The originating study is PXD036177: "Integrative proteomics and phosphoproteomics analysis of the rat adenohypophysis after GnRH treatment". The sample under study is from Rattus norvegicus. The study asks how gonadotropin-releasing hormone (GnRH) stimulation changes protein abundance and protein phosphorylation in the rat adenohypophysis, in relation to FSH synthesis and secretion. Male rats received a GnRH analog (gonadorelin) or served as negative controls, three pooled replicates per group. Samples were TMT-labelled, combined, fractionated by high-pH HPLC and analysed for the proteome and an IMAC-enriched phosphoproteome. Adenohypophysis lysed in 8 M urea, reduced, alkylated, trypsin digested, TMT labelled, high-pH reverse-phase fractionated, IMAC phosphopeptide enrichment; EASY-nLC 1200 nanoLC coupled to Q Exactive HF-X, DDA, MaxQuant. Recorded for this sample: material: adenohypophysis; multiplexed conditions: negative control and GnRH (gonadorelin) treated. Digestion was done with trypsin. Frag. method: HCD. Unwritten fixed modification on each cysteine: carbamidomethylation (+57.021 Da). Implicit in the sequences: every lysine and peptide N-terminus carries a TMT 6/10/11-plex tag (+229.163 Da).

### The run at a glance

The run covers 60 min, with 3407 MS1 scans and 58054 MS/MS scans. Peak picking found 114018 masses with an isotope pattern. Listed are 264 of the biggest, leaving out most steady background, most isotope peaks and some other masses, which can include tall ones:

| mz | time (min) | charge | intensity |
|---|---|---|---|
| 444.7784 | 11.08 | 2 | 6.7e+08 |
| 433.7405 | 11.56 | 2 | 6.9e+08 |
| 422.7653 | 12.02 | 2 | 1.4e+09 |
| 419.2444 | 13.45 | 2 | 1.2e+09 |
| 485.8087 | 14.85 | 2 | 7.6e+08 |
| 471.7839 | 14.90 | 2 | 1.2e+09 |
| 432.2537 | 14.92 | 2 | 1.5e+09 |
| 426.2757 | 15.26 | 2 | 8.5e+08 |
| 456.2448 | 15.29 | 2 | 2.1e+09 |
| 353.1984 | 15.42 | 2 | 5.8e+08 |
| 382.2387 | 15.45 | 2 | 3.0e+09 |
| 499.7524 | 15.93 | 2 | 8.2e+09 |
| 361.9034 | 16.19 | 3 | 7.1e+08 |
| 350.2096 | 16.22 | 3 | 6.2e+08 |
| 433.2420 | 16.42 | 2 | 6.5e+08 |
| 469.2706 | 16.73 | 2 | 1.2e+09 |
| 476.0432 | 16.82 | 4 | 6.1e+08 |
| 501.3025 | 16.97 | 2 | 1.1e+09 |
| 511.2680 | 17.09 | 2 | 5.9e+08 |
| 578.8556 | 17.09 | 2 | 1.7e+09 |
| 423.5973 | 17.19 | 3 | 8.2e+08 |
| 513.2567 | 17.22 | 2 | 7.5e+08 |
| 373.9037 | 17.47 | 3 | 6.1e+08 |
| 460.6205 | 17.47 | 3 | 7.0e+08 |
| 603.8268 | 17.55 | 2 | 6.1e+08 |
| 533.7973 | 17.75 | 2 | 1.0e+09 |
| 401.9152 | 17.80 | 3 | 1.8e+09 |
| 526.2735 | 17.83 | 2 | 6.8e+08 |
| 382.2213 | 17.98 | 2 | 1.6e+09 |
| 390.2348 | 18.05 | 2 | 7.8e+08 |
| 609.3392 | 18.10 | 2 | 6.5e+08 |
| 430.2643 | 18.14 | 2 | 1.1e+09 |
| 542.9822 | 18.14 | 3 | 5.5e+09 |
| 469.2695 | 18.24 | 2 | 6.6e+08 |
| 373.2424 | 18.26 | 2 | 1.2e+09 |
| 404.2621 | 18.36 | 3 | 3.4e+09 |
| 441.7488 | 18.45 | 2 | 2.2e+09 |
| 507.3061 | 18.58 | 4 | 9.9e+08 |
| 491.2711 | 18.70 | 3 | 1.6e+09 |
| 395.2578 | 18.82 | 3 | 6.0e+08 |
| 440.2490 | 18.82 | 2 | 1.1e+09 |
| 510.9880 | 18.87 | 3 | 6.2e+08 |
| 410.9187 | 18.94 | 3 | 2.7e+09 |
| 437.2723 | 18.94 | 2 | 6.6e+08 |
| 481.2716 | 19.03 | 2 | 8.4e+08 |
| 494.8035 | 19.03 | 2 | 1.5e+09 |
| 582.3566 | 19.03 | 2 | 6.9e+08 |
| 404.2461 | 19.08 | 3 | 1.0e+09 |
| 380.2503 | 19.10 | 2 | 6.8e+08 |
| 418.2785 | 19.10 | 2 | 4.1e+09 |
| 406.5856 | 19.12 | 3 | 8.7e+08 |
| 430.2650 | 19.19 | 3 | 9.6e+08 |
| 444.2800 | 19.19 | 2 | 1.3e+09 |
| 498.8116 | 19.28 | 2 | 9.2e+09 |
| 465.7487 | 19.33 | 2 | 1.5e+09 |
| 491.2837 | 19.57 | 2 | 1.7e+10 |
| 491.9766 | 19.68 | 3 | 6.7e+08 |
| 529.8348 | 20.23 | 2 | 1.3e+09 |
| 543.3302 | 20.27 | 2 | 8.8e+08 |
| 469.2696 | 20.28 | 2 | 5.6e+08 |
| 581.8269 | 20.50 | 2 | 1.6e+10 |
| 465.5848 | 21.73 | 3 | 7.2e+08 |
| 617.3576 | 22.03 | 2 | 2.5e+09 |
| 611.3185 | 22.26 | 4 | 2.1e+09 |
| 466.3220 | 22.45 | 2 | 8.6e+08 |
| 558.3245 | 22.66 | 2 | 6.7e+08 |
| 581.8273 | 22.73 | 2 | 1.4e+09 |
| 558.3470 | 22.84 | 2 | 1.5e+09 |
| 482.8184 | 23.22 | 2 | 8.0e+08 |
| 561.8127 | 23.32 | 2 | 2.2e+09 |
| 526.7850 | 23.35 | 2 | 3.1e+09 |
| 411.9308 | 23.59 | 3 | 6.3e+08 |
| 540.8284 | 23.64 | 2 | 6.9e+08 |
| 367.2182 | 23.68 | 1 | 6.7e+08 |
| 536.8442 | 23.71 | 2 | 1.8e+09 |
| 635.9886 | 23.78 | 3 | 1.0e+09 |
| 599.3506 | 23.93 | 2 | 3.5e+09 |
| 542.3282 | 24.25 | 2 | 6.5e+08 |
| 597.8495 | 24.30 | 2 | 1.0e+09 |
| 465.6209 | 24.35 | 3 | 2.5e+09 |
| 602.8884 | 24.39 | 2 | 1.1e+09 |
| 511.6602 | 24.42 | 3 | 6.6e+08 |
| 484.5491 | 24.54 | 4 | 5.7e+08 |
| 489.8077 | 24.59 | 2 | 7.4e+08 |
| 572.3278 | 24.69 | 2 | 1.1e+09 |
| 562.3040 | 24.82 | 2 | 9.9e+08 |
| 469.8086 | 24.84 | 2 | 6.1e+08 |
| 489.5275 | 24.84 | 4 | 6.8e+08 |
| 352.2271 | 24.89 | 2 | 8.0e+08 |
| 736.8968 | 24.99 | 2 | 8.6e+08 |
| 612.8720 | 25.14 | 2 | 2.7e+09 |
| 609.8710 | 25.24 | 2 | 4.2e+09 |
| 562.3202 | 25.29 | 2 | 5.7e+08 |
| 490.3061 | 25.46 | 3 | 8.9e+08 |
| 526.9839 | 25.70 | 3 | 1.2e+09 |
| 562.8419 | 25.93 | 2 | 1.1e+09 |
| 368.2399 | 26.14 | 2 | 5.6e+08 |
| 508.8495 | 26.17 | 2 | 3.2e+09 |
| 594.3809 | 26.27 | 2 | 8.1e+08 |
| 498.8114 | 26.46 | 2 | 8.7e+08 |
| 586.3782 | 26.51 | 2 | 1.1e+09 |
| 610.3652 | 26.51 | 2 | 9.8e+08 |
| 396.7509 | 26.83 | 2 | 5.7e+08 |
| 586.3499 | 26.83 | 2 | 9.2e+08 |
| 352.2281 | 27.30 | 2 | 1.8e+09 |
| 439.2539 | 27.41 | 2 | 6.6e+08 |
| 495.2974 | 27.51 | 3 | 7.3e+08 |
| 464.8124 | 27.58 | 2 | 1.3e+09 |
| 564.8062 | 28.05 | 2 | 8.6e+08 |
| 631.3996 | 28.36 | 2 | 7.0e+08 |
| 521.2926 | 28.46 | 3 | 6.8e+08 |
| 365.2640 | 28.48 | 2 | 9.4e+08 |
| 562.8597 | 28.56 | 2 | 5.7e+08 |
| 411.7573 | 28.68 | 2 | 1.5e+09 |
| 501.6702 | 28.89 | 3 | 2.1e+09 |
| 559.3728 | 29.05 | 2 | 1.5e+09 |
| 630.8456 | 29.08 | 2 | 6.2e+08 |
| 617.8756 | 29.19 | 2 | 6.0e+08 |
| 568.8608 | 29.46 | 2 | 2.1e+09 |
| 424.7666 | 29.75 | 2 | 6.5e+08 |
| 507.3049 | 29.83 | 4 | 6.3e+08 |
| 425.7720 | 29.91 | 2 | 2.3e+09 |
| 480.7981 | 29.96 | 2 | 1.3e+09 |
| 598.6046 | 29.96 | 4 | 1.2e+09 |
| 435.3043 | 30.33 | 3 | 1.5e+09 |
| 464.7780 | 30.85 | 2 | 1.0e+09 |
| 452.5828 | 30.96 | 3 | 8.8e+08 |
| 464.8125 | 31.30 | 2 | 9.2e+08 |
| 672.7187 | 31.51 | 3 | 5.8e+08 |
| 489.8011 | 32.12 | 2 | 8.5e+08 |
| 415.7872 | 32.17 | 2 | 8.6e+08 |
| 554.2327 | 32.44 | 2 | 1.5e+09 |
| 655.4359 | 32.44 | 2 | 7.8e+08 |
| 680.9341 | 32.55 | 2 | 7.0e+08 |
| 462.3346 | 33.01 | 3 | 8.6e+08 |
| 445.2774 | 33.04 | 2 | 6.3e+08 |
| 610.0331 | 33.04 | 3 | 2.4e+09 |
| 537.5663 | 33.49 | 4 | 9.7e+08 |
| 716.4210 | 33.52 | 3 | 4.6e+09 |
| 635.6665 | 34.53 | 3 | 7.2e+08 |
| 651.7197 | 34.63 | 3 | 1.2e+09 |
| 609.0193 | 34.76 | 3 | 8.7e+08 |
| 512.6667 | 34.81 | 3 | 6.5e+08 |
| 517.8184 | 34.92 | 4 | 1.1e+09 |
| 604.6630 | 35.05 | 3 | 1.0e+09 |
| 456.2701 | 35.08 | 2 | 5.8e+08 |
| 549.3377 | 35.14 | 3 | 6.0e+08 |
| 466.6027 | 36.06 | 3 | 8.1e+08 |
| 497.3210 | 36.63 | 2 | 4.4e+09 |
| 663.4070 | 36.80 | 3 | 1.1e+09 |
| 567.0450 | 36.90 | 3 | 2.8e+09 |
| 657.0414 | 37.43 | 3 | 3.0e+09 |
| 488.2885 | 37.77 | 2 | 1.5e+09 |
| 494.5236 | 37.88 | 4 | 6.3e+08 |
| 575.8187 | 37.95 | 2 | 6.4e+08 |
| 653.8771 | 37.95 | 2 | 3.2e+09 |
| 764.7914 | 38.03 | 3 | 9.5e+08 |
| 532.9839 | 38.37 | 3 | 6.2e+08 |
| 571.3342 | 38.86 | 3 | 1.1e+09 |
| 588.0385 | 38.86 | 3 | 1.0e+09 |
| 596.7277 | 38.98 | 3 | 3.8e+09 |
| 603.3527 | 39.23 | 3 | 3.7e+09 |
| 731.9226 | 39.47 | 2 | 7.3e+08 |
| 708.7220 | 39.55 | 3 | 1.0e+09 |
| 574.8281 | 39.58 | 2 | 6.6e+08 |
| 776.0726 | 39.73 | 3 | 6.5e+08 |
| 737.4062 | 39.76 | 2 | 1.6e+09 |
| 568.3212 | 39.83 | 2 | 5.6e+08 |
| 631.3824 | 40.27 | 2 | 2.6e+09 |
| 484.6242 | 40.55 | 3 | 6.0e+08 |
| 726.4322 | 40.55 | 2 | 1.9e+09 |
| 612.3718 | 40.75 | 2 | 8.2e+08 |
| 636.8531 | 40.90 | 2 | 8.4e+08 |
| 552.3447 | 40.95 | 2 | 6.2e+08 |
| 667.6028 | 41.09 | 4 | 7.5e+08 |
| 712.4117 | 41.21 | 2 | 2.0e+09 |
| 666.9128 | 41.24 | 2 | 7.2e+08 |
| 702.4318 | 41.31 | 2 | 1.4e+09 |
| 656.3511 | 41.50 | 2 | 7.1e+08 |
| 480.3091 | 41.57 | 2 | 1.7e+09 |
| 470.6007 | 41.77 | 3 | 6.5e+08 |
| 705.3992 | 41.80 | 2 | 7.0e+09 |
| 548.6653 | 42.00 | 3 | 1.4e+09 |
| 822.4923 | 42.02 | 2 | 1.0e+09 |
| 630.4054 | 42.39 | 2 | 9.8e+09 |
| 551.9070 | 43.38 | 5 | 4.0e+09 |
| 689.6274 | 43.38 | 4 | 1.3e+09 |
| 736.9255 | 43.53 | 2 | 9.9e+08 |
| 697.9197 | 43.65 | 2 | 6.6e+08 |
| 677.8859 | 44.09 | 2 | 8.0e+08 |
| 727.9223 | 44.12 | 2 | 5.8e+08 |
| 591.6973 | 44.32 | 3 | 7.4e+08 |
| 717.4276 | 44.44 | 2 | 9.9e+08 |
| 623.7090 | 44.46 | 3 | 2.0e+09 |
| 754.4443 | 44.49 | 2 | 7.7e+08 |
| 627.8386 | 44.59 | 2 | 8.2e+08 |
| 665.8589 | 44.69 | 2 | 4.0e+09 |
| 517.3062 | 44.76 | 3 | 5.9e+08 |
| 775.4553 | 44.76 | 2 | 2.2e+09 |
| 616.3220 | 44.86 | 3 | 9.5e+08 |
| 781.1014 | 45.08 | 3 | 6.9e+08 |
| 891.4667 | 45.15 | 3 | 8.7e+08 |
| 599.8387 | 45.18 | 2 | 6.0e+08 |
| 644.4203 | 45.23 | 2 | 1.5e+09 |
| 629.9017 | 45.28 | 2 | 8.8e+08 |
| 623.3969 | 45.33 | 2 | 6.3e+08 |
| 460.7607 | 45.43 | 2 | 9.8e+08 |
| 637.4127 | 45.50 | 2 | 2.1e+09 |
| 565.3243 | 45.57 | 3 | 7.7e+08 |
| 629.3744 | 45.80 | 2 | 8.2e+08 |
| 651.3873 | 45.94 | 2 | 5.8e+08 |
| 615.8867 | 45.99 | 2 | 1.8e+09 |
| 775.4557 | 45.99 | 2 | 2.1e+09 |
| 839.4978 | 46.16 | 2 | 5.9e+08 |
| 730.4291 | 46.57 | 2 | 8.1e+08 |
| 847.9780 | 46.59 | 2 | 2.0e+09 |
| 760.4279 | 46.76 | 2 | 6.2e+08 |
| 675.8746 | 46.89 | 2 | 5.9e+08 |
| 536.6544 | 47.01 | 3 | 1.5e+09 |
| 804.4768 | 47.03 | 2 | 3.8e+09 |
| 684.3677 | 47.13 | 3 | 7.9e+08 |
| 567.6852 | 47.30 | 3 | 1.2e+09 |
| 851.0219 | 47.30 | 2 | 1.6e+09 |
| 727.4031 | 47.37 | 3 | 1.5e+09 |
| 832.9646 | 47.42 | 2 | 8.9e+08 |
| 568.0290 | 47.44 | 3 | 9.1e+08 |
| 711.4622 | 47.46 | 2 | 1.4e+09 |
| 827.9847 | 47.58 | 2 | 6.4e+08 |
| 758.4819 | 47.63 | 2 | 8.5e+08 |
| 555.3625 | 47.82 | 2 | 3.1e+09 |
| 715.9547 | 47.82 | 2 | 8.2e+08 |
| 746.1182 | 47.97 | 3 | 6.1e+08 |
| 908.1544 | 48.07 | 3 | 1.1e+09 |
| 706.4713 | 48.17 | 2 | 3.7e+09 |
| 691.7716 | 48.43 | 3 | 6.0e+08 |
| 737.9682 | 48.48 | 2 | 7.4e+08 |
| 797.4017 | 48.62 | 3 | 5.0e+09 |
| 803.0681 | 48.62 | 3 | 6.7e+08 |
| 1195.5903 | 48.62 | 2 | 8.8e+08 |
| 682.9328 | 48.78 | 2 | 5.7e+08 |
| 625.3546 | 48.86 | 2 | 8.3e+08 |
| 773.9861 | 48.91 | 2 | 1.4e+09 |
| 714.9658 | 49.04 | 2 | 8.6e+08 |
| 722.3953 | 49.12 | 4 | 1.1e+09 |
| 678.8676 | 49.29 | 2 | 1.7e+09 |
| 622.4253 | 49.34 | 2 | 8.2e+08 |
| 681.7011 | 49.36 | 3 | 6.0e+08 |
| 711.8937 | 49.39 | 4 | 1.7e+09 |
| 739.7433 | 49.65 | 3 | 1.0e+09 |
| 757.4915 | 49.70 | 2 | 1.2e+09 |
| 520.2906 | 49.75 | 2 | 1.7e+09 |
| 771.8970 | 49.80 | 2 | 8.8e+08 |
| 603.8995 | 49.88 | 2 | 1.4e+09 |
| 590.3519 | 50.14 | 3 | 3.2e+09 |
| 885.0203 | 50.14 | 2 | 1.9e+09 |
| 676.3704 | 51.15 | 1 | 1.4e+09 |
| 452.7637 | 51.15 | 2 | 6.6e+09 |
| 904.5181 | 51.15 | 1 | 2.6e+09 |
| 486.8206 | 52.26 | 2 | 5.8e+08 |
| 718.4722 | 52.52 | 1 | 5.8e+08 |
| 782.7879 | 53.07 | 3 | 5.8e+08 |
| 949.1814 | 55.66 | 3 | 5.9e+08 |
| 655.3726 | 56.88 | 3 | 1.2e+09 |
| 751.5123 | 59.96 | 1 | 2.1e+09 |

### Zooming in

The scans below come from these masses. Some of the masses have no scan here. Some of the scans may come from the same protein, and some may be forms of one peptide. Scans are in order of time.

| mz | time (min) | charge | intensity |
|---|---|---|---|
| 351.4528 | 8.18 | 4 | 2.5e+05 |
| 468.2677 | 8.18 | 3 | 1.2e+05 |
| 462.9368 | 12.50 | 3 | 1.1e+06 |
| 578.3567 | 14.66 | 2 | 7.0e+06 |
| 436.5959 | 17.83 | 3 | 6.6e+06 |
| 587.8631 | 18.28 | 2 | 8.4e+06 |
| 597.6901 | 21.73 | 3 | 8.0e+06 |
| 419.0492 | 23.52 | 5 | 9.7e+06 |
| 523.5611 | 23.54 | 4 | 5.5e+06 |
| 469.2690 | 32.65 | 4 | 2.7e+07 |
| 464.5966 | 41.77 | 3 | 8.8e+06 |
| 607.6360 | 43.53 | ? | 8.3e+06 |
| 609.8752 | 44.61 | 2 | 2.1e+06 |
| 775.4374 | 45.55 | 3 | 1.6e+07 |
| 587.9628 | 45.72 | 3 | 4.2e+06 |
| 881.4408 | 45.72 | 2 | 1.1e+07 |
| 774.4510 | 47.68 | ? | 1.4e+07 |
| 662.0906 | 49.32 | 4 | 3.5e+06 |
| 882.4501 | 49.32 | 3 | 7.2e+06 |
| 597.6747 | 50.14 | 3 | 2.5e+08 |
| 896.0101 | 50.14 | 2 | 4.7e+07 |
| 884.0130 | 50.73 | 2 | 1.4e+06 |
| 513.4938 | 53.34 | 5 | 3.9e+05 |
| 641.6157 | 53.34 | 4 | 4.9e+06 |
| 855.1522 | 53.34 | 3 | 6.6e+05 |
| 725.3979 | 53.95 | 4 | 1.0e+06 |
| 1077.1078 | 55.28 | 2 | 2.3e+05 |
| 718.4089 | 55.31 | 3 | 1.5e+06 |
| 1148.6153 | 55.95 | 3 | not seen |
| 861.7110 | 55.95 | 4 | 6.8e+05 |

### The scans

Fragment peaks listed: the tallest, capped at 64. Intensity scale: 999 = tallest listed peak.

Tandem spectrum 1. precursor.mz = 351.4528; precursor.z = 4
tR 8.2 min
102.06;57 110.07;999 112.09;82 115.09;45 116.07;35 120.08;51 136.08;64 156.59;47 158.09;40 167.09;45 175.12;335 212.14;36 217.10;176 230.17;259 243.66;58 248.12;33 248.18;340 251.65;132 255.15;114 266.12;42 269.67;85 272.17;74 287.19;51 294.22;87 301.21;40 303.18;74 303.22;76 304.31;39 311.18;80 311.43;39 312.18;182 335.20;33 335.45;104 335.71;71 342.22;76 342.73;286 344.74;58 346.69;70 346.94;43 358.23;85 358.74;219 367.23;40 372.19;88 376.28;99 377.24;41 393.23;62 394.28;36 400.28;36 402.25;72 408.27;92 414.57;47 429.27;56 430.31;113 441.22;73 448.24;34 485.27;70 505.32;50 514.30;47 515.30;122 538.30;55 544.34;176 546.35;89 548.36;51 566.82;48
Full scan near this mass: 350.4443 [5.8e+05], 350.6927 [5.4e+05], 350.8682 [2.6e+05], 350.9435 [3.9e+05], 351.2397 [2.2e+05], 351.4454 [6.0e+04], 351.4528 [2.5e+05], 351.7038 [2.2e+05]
Ions assigned: 175.12 (y(1) +R); 312.18 (y(2) +H); 156.59 (y(2)^2); 441.22 (y(3) +E); 294.22 (b(1)^2 +K); 358.74 (b(2)^2 +E); 408.27 (b(3)^2 +V); 158.09 (y(1)-17); 335.45 (prec-64^4); 102.06 (imm E); 110.07 (imm H); 112.09 (imm R-17); 230.17 (intact tag); 335.71 (prec-64^4 13C)
Leading candidate: KEVM[Oxidation]EHR (98%)
From: Microtubule-actin cross-linking factor 1 (Macf1, D3ZHV2) (or a close relative)

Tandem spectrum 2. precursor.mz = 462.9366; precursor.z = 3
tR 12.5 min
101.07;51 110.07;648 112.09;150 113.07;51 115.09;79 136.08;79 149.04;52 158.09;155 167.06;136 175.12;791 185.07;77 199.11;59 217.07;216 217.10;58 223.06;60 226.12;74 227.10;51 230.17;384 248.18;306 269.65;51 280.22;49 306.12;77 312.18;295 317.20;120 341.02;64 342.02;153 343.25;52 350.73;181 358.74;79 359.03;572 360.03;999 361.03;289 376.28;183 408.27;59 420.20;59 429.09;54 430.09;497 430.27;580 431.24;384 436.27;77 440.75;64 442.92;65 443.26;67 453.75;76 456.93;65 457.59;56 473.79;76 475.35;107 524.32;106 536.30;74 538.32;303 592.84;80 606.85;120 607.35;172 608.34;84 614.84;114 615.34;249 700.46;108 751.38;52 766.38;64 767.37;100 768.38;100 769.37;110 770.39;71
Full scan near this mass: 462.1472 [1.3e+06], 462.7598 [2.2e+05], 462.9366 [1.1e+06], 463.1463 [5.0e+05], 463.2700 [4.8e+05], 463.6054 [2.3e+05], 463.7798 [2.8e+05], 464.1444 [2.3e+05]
Compared with scan 1, the neutral mass is about 15.99 Da lighter. Recurring here: scan 1's b(2)^2, b(3)^2, y(1) and y(2).
Ions assigned: 175.12 (y(1) +R); 312.18 (y(2) +H); 358.74 (b(2)^2 +KE); 408.27 (b(3)^2 +V); 473.79 (b(4)^2 +M); 538.32 (b(5)^2 +E); 606.85 (b(6)^2 +H); 158.09 (y(1)-17); 456.93 (prec-18^3); 110.07 (imm H); 112.09 (imm R-17); 230.17 (intact tag); 607.35 (b(6)^2 13C)
Leading candidate: KEVMEHR (98%)
From: Microtubule-actin cross-linking factor 1 (Macf1, D3ZHV2) (or a close relative)

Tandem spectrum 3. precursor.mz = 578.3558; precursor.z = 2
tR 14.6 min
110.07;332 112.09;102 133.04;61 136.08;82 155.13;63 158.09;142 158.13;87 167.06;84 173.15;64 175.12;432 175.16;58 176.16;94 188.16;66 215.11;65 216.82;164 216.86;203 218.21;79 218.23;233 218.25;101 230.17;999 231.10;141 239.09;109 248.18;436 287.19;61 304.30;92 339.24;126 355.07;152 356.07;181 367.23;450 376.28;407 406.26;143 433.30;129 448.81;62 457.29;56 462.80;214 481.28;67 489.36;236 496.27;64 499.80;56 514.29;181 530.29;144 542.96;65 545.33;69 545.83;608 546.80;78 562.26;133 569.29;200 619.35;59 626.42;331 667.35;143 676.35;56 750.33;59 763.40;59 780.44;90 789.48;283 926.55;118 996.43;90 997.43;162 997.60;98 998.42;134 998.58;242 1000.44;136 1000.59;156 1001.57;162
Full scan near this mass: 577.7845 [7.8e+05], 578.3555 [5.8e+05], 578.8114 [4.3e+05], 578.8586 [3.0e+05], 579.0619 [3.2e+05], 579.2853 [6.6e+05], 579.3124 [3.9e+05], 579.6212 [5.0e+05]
Ions assigned: no ion series assigned
Leading candidate: no confident match

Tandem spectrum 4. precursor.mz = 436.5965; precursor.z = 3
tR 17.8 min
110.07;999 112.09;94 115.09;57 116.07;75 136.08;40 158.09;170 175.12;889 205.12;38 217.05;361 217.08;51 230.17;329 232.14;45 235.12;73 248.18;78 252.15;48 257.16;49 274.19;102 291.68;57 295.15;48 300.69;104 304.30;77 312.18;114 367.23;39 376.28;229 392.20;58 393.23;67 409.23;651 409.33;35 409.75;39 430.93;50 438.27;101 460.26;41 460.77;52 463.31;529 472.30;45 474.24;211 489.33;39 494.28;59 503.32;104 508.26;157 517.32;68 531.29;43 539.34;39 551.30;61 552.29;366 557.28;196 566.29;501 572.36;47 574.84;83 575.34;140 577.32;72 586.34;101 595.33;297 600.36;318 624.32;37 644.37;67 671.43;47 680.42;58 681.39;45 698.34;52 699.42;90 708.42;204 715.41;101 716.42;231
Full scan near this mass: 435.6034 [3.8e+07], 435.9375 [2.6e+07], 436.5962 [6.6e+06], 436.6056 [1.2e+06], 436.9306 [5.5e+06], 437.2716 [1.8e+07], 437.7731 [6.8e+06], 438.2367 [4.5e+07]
Ions assigned: 376.28 (y(1) +K); 463.31 (y(2) +S); 300.69 (y(3)^2 +H); 393.23 (b(1) +Y); 494.28 (b(2) +T); 595.33 (b(3) +T); 291.68 (y(3)-18^2); 577.32 (b(3)-18); 110.07 (imm H); 136.08 (imm Y); 230.17 (intact tag)
Leading candidate: YTTLHSK (99%)
From: Microtubule-actin cross-linking factor 1 (Macf1, D3ZHV2)

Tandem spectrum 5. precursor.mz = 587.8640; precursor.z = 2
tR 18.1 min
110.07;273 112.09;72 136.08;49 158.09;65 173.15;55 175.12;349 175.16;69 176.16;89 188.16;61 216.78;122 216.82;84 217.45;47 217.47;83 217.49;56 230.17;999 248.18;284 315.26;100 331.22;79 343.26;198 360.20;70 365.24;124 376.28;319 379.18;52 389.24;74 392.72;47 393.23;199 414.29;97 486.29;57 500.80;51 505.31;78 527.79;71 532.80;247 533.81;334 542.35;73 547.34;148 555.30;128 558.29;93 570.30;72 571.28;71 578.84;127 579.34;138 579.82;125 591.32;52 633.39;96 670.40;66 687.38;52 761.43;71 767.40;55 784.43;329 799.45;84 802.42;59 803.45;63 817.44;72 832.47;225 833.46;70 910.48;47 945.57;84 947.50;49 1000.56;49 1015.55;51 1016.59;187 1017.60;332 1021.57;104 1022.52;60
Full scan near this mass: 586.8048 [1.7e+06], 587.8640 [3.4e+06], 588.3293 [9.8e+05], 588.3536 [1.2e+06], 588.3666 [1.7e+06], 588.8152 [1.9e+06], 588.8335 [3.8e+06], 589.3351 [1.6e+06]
Ions assigned: 376.28 (y(1) +K); 505.31 (y(2) +E); 633.39 (y(3) +Q); 761.43 (y(5) +AG); 832.47 (y(6) +A); 343.26 (b(1) +I); 414.29 (b(2) +A); 542.35 (b(4) +AG); 670.40 (b(5) +Q); 799.45 (b(6) +E); 315.26 (a(1)); 230.17 (intact tag)
Leading candidate: IAAGQEK (98%)
From: RING finger protein 141 (Rnf141, Q6IV57)

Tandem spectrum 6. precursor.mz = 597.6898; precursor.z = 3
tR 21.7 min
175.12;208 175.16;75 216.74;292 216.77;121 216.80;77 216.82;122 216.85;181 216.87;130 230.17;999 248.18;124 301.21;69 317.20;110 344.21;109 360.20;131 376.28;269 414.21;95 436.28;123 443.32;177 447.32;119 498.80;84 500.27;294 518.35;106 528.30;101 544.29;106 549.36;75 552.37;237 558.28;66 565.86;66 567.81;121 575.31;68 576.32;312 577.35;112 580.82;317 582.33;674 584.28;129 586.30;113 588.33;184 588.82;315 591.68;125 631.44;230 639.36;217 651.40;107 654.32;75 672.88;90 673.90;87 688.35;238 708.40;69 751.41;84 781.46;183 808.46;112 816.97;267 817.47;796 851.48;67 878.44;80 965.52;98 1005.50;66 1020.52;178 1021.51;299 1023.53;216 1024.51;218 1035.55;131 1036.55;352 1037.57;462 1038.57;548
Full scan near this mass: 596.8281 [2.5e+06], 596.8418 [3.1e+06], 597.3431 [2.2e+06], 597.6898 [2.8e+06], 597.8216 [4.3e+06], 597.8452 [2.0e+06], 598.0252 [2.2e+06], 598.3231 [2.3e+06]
Ions assigned: 376.28 (y(1) +K); 447.32 (y(2) +A); 518.35 (y(3) +A); 631.44 (y(4) +L); 552.37 (y(6)^2 +KD); 673.90 (y(9)^2 +GAD); 317.20 (b(1) +S); 688.35 (b(5)); 580.82 (b(7)^2 +KD); 672.88 (b(9)^2 +LA); 708.40 (b(10)^2 +A); 591.68 (prec-18^3); 230.17 (intact tag)
Leading candidate: SQGADKDLAAK (99%)
From: Microtubule-actin cross-linking factor 1 (Macf1, D3ZHV2)

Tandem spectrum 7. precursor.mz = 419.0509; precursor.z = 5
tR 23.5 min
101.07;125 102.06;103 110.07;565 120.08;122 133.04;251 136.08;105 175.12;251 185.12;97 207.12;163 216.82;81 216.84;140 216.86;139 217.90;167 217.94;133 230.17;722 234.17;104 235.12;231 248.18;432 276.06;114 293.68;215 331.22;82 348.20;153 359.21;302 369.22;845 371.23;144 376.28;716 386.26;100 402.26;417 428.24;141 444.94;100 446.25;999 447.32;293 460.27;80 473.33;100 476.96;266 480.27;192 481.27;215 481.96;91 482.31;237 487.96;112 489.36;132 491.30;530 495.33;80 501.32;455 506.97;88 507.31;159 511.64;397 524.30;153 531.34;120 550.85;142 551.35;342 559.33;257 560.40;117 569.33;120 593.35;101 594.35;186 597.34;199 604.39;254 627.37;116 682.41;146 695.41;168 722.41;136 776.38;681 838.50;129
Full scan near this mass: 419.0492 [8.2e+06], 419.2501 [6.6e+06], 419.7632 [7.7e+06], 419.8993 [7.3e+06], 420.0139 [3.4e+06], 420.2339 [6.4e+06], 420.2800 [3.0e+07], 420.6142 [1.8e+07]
Ions assigned: 376.28 (y(1) +K); 491.30 (y(2) +D); 604.39 (y(3) +I); 371.23 (y(4)^2 +H); 838.50 (y(5) +P); 444.94 (y(7)^3 +HK); 487.96 (y(8)^3 +E); 511.64 (y(9)^3 +A); 359.21 (b(1) +E); 446.25 (b(2) +S); 559.33 (b(3) +I); 627.37 (b(7)^2); 428.24 (b(2)-18); 331.22 (a(1)); 531.34 (a(3)); 348.20 (internal-PHI); 695.41 (internal-AEHK); 102.06 (imm E); 110.07 (imm H); 230.17 (intact tag)
Leading candidate: ESIAEHKPHIDK (99%)
From: Microtubule-actin cross-linking factor 1 (Macf1, D3ZHV2)
Likely interfering peptide: TAVCDIPPR (3+), giving 175.12 (y(1)); 369.22 (y(3)); 402.26 (b(2)); 482.31 (y(4)); 501.32 (b(3)); 597.34 (y(5)); 776.38 (b(5))

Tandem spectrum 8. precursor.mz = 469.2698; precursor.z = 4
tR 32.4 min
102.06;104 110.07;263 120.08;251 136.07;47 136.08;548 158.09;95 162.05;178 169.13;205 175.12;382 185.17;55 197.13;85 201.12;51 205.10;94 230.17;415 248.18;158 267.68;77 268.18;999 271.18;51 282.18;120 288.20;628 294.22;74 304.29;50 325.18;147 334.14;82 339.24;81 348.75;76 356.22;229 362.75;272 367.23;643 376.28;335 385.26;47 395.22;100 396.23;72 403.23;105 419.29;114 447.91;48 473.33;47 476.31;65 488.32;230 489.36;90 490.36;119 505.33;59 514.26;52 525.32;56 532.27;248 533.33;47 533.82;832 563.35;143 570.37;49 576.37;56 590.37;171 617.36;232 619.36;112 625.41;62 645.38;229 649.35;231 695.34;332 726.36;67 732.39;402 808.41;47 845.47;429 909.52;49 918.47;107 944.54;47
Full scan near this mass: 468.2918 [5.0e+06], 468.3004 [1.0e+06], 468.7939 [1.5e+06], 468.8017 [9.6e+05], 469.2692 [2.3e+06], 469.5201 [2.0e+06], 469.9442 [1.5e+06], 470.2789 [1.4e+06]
Ions assigned: 175.12 (y(1) +R); 288.20 (y(2) +L); 403.23 (y(3) +D); 532.27 (y(4) +E); 695.34 (y(5) +Y); 294.22 (b(1)^2 +K); 362.75 (b(2)^2 +H); 419.29 (b(3)^2 +I); 476.31 (b(4)^2 +N); 533.82 (b(5)^2 +D); 356.22 (b(5)^3); 590.37 (b(6)^2 +L); 158.09 (y(1)-17); 271.18 (y(2)-17); 514.26 (y(4)-18); 102.06 (imm E); 110.07 (imm H); 136.08 (imm Y); 230.17 (intact tag)
Leading candidate: KHINDLYEDLR (99%)
From: Microtubule-actin cross-linking factor 1 (Macf1, D3ZHV2)
Likely interfering peptide: HPVLDESLIR (3+), giving 563.35 (b(3)); 617.36 (y(5)); 732.39 (y(6)); 845.47 (y(7)); 944.54 (y(8))

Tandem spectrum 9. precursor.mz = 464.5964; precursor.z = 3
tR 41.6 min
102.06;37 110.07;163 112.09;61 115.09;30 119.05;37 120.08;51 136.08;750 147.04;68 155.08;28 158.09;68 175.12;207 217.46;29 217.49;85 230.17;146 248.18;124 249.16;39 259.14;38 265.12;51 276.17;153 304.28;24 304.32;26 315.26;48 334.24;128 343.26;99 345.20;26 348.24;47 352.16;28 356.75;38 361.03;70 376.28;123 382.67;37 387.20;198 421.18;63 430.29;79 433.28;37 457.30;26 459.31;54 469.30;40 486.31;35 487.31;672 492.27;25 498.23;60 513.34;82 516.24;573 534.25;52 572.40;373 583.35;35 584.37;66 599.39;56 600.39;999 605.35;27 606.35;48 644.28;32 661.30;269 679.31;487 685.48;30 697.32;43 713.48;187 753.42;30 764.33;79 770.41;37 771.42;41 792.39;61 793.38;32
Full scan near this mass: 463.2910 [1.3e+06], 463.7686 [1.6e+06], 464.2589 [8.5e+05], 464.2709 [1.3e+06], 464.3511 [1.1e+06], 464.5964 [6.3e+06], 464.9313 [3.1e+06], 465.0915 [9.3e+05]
Ions assigned: 175.12 (y(1) +R); 276.17 (y(2) +T); 387.20 (y(3) +E[Dehydrated]); 516.24 (y(4) +E); 679.31 (y(5) +Y); 792.39 (y(6) +I); 343.26 (b(1) +I); 430.29 (b(2) +S); 487.31 (b(3) +G); 600.39 (b(4) +L); 713.48 (b(5) +I); 158.09 (y(1)-17); 259.14 (y(2)-17); 498.23 (y(4)-18); 661.30 (y(5)-18); 469.30 (b(3)-18); 315.26 (a(1)); 459.31 (a(3)); 572.40 (a(4)); 685.48 (a(5)); 102.06 (imm E); 112.09 (imm R-17); 136.08 (imm Y); 230.17 (intact tag)
Leading candidate: ISGLIYEE[Dehydrated]TR (75%); ISGLIYE[Dehydrated]ETR (15%)
From: Histone H4 (H4c2, P62804)

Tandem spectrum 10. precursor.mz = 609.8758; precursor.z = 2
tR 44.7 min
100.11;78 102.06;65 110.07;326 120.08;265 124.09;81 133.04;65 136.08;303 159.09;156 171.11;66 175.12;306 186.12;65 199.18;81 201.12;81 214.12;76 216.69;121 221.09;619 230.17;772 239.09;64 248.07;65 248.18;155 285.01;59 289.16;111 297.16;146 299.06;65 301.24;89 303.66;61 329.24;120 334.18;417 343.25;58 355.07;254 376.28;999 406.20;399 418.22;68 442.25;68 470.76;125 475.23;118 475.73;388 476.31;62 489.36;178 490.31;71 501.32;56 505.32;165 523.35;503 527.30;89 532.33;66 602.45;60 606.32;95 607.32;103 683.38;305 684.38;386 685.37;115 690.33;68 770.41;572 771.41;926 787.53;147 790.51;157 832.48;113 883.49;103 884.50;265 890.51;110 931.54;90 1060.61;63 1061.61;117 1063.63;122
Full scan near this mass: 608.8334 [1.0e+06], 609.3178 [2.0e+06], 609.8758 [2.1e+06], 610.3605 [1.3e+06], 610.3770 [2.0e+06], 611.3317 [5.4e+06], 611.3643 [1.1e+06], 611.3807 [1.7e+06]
Ions assigned: 175.12 (y(1) +R); 501.32 (y(4) +NVI); 890.51 (y(7) +FLE); 329.24 (b(1) +V); 476.31 (b(2) +F); 832.48 (b(5) +LEN); 931.54 (b(6) +V); 301.24 (a(1)); 102.06 (imm E); 120.08 (imm F); 230.17 (intact tag)
Leading candidate: VFLENVIR (90%)
From: Histone H4 (H4c2, P62804)

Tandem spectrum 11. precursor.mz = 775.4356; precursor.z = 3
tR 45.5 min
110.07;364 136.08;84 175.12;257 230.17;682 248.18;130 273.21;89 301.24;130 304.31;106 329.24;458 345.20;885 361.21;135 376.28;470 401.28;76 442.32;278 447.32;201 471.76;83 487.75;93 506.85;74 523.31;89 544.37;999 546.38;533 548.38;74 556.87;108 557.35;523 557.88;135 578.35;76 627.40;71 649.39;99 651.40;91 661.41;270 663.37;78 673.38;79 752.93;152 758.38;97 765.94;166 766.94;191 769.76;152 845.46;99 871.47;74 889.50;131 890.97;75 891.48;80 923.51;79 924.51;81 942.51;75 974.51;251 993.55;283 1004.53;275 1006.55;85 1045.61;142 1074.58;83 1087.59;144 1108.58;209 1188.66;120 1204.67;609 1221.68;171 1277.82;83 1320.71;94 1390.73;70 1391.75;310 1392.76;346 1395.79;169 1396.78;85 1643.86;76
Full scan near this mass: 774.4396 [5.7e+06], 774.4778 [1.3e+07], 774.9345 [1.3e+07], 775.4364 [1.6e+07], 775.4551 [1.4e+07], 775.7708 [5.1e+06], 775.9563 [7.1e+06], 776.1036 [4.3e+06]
Ions assigned: 376.28 (y(1) +K); 447.32 (y(2) +A); 544.37 (y(3) +P); 924.51 (y(6) +ENH); 673.38 (b(4)); 845.46 (b(6) +TA); 974.51 (b(7) +E); 1087.59 (b(8) +L); 1643.86 (b(13)); 890.97 (b(14)^2 +H); 766.94 (y(12)-18^2); 769.76 (prec-17^3); 110.07 (imm H); 230.17 (intact tag)
Leading candidate: SLQDTAELLSLENHPAK (99%)
From: Microtubule-actin cross-linking factor 1 (Macf1, D3ZHV2)
Likely interfering peptide: VINAFDDGLK (2+), giving 442.32 (b(2)); 546.38 (y(3)); 627.40 (b(4)); 661.41 (y(4)); 889.50 (b(6)); 923.51 (y(6)); 1004.53 (b(7)); 1108.58 (y(8)); 1221.68 (y(9))

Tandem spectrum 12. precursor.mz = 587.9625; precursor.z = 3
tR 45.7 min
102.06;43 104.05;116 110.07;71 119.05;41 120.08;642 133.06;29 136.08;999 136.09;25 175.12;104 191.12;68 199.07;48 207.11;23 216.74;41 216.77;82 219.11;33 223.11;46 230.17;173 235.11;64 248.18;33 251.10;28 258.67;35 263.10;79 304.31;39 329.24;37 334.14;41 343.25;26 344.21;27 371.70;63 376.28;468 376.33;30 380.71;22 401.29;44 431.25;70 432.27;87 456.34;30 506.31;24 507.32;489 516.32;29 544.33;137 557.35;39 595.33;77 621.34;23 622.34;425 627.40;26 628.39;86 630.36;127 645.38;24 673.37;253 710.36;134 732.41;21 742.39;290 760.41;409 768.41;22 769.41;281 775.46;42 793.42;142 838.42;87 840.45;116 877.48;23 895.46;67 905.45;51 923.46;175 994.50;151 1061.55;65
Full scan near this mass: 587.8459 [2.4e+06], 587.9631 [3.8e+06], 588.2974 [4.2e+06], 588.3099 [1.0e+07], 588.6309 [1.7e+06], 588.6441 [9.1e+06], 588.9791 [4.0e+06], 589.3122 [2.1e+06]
Ions assigned: 175.12 (y(1) +R); 401.29 (y(3) +LL); 630.36 (y(5) +ND); 793.42 (y(6) +Y); 432.27 (b(2) +TT); 595.33 (b(3) +Y); 710.36 (b(4) +D); 838.42 (b(5) +Q); 104.05 (imm M); 136.08 (imm Y); 230.17 (intact tag)
Leading candidate: TTYDQMYNDLLR (99%)
From: RNA polymerase II subunit A C-terminal domain phosphatase SSU72 (Ssu72, Q4KLK9)

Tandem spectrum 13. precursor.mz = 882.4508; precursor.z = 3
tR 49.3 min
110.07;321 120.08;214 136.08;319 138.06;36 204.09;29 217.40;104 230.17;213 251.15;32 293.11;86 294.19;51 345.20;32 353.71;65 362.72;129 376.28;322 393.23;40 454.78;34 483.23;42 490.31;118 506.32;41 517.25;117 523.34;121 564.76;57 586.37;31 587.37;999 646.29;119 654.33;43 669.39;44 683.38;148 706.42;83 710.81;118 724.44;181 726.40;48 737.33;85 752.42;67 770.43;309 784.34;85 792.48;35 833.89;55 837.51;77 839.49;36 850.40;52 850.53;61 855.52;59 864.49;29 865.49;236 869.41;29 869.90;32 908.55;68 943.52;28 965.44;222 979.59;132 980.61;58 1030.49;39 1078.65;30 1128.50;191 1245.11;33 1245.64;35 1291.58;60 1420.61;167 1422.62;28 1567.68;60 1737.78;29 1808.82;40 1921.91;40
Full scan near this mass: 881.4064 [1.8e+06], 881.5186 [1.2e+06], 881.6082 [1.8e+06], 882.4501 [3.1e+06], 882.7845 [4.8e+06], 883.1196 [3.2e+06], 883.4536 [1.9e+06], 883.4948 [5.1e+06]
Ions assigned: 376.28 (y(1) +K); 490.31 (y(2) +N); 587.37 (y(3) +P); 294.19 (y(3)^2); 724.44 (y(4) +H); 362.72 (y(4)^2); 837.51 (y(5) +L); 908.55 (y(6) +A); 454.78 (y(6)^2); 979.59 (y(7) +A); 1078.65 (y(8) +V); 345.20 (b(1) +D); 517.25 (b(3) +GD); 737.33 (b(5) +GY); 850.40 (b(6) +I); 965.44 (b(7) +D); 1128.50 (b(8) +Y); 1291.58 (b(9) +Y); 1420.61 (b(10) +E); 1567.68 (b(11) +F); 1737.78 (b(13) +VA); 1808.82 (b(14) +A); 1921.91 (b(15) +L); 706.42 (y(4)-18); 251.15 (internal-LH); 293.11 (internal-YE); 110.07 (imm H); 120.08 (imm F); 136.08 (imm Y); 230.17 (intact tag)
Leading candidate: DGDGYIDYYEFVAALHPNK (99%)
From: Microtubule-actin cross-linking factor 1 (Macf1, D3ZHV2)

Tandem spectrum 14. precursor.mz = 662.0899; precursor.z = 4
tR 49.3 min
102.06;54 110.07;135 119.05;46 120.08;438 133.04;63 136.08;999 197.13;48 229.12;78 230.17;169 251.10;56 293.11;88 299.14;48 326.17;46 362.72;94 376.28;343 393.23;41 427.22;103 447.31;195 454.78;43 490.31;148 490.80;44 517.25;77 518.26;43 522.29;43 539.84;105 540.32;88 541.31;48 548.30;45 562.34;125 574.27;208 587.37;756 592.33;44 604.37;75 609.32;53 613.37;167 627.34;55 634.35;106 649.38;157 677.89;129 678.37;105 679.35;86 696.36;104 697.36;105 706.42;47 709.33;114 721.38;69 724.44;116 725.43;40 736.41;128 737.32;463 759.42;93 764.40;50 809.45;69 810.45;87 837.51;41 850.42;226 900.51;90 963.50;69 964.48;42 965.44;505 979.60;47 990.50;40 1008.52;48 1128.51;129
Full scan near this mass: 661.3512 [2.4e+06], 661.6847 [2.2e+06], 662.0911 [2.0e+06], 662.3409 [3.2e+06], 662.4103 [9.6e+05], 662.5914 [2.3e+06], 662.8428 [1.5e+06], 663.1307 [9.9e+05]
The same neutral mass as scan 13, in a different charge state and at about the same time. The peaks in common include that scan's b(8), y(1), y(3), y(4), y(4)^2, y(5), y(6)^2 and y(7).
Ions assigned: 376.28 (y(1) +K); 587.37 (y(3) +PN); 724.44 (y(4) +H); 362.72 (y(4)^2); 837.51 (y(5) +L); 454.78 (y(6)^2 +A); 979.60 (y(7) +A); 490.31 (y(7)^2); 539.84 (y(8)^2 +V); 613.37 (y(9)^2 +F); 677.89 (y(10)^2 +E); 759.42 (y(11)^2 +Y); 517.25 (b(3) +DGD); 574.27 (b(4) +G); 737.32 (b(5) +Y); 850.42 (b(6) +I); 965.44 (b(7) +D); 1128.51 (b(8) +Y); 706.42 (y(4)-18); 709.33 (a(5)); 229.12 (internal-ID); 293.11 (internal-YE); 393.23 (internal-AALH); 102.06 (imm E); 110.07 (imm H); 120.08 (imm F); 136.08 (imm Y); 230.17 (intact tag)
Leading candidate: DGDGYIDYYEFVAALHPNK (99%)
From: Microtubule-actin cross-linking factor 1 (Macf1, D3ZHV2)

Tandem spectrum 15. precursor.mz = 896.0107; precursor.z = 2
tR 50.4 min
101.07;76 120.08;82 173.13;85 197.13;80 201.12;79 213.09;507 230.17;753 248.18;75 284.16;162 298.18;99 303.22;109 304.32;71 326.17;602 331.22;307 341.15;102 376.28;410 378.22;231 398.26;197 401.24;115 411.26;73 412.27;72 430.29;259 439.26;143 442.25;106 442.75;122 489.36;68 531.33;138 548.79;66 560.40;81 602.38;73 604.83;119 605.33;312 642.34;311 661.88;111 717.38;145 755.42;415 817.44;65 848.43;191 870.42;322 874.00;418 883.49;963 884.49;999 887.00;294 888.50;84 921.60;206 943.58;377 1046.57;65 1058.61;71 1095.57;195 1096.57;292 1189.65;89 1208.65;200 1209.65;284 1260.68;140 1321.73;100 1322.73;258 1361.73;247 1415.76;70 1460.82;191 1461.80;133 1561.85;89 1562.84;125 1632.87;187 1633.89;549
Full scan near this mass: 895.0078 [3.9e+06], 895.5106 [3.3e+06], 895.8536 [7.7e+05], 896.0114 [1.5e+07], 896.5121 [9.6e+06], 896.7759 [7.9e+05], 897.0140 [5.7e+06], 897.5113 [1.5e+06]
Ions assigned: 376.28 (y(1) +K); 489.36 (y(2) +L); 560.40 (y(3) +A); 921.60 (y(6) +VVY); 1058.61 (y(7) +D[Cation:Na]); 1189.65 (y(8) +M); 1260.68 (y(9) +A); 1361.73 (y(10) +T); 331.22 (b(1) +T); 430.29 (b(2) +V); 531.33 (b(3) +T); 602.38 (b(4) +A); 870.42 (b(6) +MD[Cation:Na]); 412.27 (b(2)-18); 303.22 (a(1)); 887.00 (prec-18^2); 230.17 (intact tag)
Leading candidate: TVTAMDVVYALK plus a sodium ion in place of a proton (+21.982 Da), site not determined (90%)
From: Histone H4 (H4c2, P62804)

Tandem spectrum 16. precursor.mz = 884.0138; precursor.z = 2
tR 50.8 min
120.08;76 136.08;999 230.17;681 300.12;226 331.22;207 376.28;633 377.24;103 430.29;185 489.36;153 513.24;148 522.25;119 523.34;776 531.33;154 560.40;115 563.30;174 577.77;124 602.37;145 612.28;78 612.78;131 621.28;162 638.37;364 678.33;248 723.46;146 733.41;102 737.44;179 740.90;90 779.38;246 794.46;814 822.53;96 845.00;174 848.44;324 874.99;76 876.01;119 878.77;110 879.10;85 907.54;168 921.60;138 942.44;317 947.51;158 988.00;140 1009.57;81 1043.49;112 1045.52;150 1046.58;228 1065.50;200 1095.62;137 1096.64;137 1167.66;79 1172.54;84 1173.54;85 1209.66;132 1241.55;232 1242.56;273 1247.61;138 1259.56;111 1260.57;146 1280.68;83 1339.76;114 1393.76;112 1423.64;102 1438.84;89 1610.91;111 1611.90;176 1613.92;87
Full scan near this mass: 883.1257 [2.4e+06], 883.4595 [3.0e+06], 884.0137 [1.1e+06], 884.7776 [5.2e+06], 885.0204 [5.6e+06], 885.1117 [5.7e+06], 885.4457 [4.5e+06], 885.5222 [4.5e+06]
Compared with scan 15, this peptide measures about 23.99 Da lighter. The peaks in common include that scan's b(1), b(2), b(3), b(4), y(1), y(2), y(3) and y(6).
Ions assigned: 376.28 (y(1) +K); 489.36 (y(2) +L); 560.40 (y(3) +A); 723.46 (y(4) +Y); 822.53 (y(5) +V); 921.60 (y(6) +V); 331.22 (b(1) +T); 430.29 (b(2) +V); 531.33 (b(3) +T); 602.37 (b(4) +A); 136.08 (imm Y); 230.17 (intact tag)
Leading candidate: TVTAM[Oxidation]D[Dehydrated]VVYALK (90%)
From: Histone H4 (H4c2, P62804)

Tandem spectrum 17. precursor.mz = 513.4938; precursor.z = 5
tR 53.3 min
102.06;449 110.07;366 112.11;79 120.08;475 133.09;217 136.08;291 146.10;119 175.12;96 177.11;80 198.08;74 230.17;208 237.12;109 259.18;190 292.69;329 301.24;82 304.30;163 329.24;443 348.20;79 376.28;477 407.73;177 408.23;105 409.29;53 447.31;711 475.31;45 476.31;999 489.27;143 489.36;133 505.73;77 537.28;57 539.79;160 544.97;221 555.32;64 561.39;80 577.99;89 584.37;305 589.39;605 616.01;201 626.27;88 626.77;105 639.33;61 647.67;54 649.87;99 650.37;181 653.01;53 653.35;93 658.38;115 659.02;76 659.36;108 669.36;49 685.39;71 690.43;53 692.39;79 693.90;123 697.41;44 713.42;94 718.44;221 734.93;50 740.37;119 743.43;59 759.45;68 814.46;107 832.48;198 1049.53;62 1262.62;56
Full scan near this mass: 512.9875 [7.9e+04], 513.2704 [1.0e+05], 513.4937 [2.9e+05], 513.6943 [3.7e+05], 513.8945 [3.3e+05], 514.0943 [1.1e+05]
Against scan 10, the neutral mass is about 1344.70 Da heavier. Recurring here: that scan's b(1), b(2) and b(5).
Ions assigned: 376.28 (y(1) +K); 447.31 (y(2) +A); 584.37 (y(3) +H); 292.69 (y(3)^2); 713.42 (y(4) +E); 814.46 (y(5) +T); 407.73 (y(5)^2); 489.27 (y(6)^2 +Y); 539.79 (y(7)^2 +T); 544.97 (y(12)^3); 577.99 (y(13)^3 +V); 616.01 (y(14)^3 +N); 659.02 (y(15)^3 +E); 329.24 (b(1) +V); 476.31 (b(2) +F); 589.39 (b(3) +L); 718.44 (b(4) +E); 832.48 (b(5) +N); 658.38 (b(9)^2); 693.90 (b(10)^2 +A); 743.43 (b(11)^2 +V); 348.20 (y(4)-18^2); 649.87 (b(9)-17^2); 685.39 (b(10)-17^2); 734.93 (b(11)-17^2); 301.24 (a(1)); 561.39 (a(3)); 102.06 (imm E); 110.07 (imm H); 120.08 (imm F); 136.08 (imm Y); 230.17 (intact tag)
Leading candidate: VFLENVIRDAVTYTEHAK (99%)
From: Histone H4 (H4c2, P62804)

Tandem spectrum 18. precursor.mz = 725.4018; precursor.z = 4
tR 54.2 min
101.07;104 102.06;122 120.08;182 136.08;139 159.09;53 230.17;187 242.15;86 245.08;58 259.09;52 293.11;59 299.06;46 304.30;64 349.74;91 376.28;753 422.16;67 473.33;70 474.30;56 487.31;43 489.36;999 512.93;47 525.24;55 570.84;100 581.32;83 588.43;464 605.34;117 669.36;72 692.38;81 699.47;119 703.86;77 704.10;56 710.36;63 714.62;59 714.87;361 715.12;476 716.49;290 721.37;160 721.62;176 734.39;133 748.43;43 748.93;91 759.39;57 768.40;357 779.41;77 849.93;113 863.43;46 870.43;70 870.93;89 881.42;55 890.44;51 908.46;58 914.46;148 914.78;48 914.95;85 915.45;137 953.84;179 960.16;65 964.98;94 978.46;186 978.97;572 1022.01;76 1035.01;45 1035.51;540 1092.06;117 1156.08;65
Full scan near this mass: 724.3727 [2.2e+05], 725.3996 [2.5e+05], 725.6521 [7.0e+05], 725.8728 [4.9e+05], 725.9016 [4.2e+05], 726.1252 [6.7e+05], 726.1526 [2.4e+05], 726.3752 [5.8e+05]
Ions assigned: 376.28 (y(1) +K); 489.36 (y(2) +I); 588.43 (y(3) +V); 716.49 (y(4) +Q); 474.30 (b(2) +ML); 605.34 (b(3) +M); 734.39 (b(4) +E); 863.43 (b(5) +E); 978.46 (b(6) +D); 768.40 (b(9)^2 +AEK); 849.93 (b(10)^2 +Y); 914.46 (b(11)^2 +E); 978.97 (b(12)^2 +E); 1035.51 (b(13)^2 +L); 1092.06 (b(14)^2 +L); 1156.08 (b(15)^2 +Q); 699.47 (y(4)-17); 759.39 (b(9)-18^2); 242.15 (internal-LQ); 245.08 (internal-ED); 259.09 (internal-EE); 293.11 (internal-YE); 422.16 (internal-YEE); 487.31 (internal-EK); 779.41 (internal-EKYE); 101.07 (imm Q); 102.06 (imm E); 136.08 (imm Y); 230.17 (intact tag)
Leading candidate: MLMEEDAEKYEELLQVIK (99%)
From: NADPH-dependent 3-demethoxyubiquinone 3-hydroxylase, mitochondrial (Coq7, Q63619)

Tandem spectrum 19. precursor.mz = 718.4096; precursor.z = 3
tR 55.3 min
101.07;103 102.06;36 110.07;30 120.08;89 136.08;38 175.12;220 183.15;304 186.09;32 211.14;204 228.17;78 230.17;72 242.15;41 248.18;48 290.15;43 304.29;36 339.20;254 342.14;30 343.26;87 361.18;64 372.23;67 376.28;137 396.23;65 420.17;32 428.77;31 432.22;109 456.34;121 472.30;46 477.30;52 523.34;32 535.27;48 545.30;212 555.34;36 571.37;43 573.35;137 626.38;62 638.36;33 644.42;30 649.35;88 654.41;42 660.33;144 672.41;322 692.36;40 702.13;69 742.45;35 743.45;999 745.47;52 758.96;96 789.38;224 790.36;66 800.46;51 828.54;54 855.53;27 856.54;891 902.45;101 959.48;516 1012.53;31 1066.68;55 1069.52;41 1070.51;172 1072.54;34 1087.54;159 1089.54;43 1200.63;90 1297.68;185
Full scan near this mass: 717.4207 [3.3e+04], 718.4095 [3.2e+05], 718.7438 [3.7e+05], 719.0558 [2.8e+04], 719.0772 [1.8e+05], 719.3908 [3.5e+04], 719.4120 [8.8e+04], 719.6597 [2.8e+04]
Ions assigned: 175.12 (y(1) +R); 290.15 (y(2) +D); 361.18 (y(3) +A); 432.22 (y(4) +A); 545.30 (y(5) +L); 660.33 (y(6) +D); 789.38 (y(7) +E); 902.45 (y(8) +L); 959.48 (y(9) +G); 1087.54 (y(10) +Q); 1200.63 (y(11) +L); 1297.68 (y(12) +P); 649.35 (y(12)^2); 343.26 (b(1) +L); 472.30 (b(2) +E); 573.35 (b(3) +T); 672.41 (b(4) +V); 743.45 (b(5) +A); 856.54 (b(6) +L); 1066.68 (b(8) +PL); 1069.52 (y(10)-18); 1070.51 (y(10)-17); 535.27 (y(10)-18^2); 555.34 (b(3)-18); 654.41 (b(4)-18); 644.42 (a(4)); 828.54 (a(6)); 183.15 (internal-LP-28); 186.09 (internal-QG); 211.14 (internal-LP); 242.15 (internal-LQ); 339.20 (internal-PLQ); 396.23 (internal-PLQG); 101.07 (imm Q); 102.06 (imm E); 230.17 (intact tag)
Leading candidate: LETVALPLQGLEDLAADR (99%)
From: Microtubule-actin cross-linking factor 1 (Macf1, D3ZHV2)

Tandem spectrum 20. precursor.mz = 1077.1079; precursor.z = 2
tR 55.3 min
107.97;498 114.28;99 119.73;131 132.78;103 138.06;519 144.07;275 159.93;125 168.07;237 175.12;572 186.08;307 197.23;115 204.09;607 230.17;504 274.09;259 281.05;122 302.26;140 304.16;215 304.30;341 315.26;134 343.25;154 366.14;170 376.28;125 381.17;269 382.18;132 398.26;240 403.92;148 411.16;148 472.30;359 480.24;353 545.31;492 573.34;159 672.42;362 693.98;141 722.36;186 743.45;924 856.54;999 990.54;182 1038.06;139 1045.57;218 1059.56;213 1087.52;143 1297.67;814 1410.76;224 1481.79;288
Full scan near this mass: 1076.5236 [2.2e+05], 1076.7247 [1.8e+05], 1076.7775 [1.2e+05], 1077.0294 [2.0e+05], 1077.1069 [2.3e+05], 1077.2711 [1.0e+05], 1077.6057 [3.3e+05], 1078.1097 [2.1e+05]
Same neutral mass as scan 19, at another charge and at about the same time. The peaks in common include scan 19's b(3), b(4), b(5), b(6), y(1), y(5), y(10) and y(12).
Ions assigned: 175.12 (y(1) +R); 545.31 (y(5)); 480.24 (y(9)^2); 1087.52 (y(10) +Q); 1297.67 (y(12) +PL); 1410.76 (y(13) +L); 1481.79 (y(14) +A); 343.25 (b(1) +L); 472.30 (b(2) +E); 573.34 (b(3) +T); 672.42 (b(4) +V); 743.45 (b(5) +A); 856.54 (b(6) +L); 315.26 (a(1)); 230.17 (intact tag)
Leading candidate: LETVALPLQGLEDLAADR (99%)
From: Microtubule-actin cross-linking factor 1 (Macf1, D3ZHV2)

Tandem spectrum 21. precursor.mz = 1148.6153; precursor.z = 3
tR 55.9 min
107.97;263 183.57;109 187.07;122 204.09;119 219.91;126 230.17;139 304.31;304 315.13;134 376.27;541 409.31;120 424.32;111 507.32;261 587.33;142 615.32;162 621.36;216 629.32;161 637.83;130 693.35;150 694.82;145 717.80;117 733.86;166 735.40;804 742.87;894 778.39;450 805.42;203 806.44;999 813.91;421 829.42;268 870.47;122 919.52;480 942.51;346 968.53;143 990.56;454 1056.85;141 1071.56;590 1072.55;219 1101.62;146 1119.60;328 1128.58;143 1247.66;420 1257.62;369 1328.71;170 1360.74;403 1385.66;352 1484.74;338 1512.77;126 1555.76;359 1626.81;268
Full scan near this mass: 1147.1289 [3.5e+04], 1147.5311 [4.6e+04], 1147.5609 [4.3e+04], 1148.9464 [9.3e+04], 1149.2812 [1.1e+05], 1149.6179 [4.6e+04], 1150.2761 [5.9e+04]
Ions assigned: 376.27 (y(1) +K); 507.32 (y(2) +M); 621.36 (y(3) +N); 735.40 (y(4) +N); 806.44 (y(5) +A); 919.52 (y(6) +L); 990.56 (y(7) +A); 1119.60 (y(8) +E); 1247.66 (y(9) +Q); 1360.74 (y(10) +I); 587.33 (b(3) +EVE); 829.42 (b(5) +QN); 942.51 (b(6) +L); 1071.56 (b(7) +E); 1128.58 (b(8) +G); 1257.62 (b(9) +E); 1385.66 (b(10) +Q); 1484.74 (b(11) +V); 1555.76 (b(12) +A); 1626.81 (b(13) +A); 615.32 (y(9)-18^2); 230.17 (intact tag)
Leading candidate: EVEQNLEGEQVAALSSGLIQEALANNMK (99%)
From: Microtubule-actin cross-linking factor 1 (Macf1, D3ZHV2)

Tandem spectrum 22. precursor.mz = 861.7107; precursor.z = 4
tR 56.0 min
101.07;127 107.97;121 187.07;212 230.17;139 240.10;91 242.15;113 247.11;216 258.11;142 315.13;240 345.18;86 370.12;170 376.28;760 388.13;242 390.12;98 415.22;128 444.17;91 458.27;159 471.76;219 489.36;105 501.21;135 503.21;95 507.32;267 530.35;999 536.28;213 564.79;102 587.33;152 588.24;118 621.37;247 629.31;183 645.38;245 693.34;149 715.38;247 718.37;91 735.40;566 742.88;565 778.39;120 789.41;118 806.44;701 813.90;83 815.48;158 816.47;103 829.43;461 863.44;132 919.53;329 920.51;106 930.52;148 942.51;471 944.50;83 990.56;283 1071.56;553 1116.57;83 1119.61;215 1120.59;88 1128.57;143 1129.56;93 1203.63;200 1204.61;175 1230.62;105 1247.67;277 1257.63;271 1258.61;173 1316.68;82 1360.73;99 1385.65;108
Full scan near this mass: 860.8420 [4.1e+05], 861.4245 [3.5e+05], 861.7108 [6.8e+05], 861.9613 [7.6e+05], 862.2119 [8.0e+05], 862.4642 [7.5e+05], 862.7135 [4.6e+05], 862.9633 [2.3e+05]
Same neutral mass as scan 21, at another charge and at about the same time. The peaks in common include scan 21's y(2), y(3), y(4), y(5), y(6), y(7), y(8) and y(9).
Ions assigned: 376.28 (y(1) +K); 507.32 (y(2) +M); 621.37 (y(3) +N); 735.40 (y(4) +N); 806.44 (y(5) +A); 919.53 (y(6) +L); 990.56 (y(7) +A); 1119.61 (y(8) +E); 1247.67 (y(9) +Q); 587.33 (b(3) +EVE); 715.38 (b(4) +Q); 829.43 (b(5) +N); 942.51 (b(6) +L); 1071.56 (b(7) +E); 1128.57 (b(8) +G); 1257.63 (b(9) +E); 718.37 (y(4)-17); 789.41 (y(5)-17); 187.07 (internal-EG); 240.10 (internal-EQ-18); 242.15 (internal-IQ); 258.11 (internal-EQ); 315.13 (internal-GEQ); 345.18 (internal-LSSG); 444.17 (internal-EGEQ); 101.07 (imm Q); 230.17 (intact tag)
Leading candidate: EVEQNLEGEQVAALSSGLIQEALANNMK (99%)
From: Microtubule-actin cross-linking factor 1 (Macf1, D3ZHV2)

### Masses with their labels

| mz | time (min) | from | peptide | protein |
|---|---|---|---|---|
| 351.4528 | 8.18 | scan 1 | KEVM[Oxidation]EHR | Macf1 (or a close relative) |
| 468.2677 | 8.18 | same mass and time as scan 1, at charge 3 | KEVM[Oxidation]EHR | Macf1 (or a close relative) |
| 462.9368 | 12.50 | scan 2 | KEVMEHR | Macf1 (or a close relative) |
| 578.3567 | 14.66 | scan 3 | unknown | - |
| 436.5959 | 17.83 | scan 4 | YTTLHSK | Macf1 |
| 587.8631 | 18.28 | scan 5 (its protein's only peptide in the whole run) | IAAGQEK | Rnf141 (rests on one peptide) |
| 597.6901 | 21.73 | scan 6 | SQGADKDLAAK | Macf1 |
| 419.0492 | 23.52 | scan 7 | ESIAEHKPHIDK | Macf1 |
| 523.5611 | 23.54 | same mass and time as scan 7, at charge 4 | ESIAEHKPHIDK | Macf1 |
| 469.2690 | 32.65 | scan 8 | KHINDLYEDLR | Macf1 |
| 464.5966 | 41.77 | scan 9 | ISGLIYEE[Dehydrated]TR (site uncertain) | H4c2 |
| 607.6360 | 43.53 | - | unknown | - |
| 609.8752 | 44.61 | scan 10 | VFLENVIR | H4c2 |
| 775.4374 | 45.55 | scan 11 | SLQDTAELLSLENHPAK | Macf1 |
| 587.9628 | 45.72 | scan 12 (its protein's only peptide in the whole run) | TTYDQMYNDLLR | Ssu72 (rests on one peptide) |
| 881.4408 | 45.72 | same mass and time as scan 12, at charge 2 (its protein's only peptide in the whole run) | TTYDQMYNDLLR | Ssu72 (rests on one peptide) |
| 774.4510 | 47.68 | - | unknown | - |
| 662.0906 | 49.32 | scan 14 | DGDGYIDYYEFVAALHPNK | Macf1 |
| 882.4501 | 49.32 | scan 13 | DGDGYIDYYEFVAALHPNK | Macf1 |
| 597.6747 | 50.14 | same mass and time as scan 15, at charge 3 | TVTAMDVVYALK plus a sodium ion in place of a proton (+21.982 Da), site not determined | H4c2 |
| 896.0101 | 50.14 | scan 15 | TVTAMDVVYALK and a sodium ion in place of a proton (+21.982 Da), position not fixed by the fragments | H4c2 |
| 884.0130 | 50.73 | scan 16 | TVTAM[Oxidation]D[Dehydrated]VVYALK | H4c2 |
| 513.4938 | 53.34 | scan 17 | VFLENVIRDAVTYTEHAK | H4c2 |
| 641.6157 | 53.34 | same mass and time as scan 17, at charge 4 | VFLENVIRDAVTYTEHAK | H4c2 |
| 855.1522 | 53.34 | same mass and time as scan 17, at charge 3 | VFLENVIRDAVTYTEHAK | H4c2 |
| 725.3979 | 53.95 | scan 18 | MLMEEDAEKYEELLQVIK | Coq7 |
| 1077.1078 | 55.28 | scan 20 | LETVALPLQGLEDLAADR | Macf1 |
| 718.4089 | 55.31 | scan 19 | LETVALPLQGLEDLAADR | Macf1 |
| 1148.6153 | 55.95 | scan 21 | EVEQNLEGEQVAALSSGLIQEALANNMK | Macf1 |
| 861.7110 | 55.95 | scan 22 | EVEQNLEGEQVAALSSGLIQEALANNMK | Macf1 |

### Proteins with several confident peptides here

- Scans 1, 2, 4, 6, 7, 8, 11, 13, 14, 19, 20, 21 and 22: 9 peptides of Microtubule-actin cross-linking factor 1 (Macf1, D3ZHV2). These scans cover residues 97-107, 738-754, 1913-1919, 2063-2090, 2705-2722, 3652-3658, 3870-3881, 4004-4014 and 5134-5152 of its 5430 residues. 1 of the peptides could also come from a close relative.
- Scans 9, 10, 15, 16 and 17: 4 peptides of Histone H4 (H4c2, P62804). These scans cover residues 47-56, 61-78 and 81-92 of its 103 residues.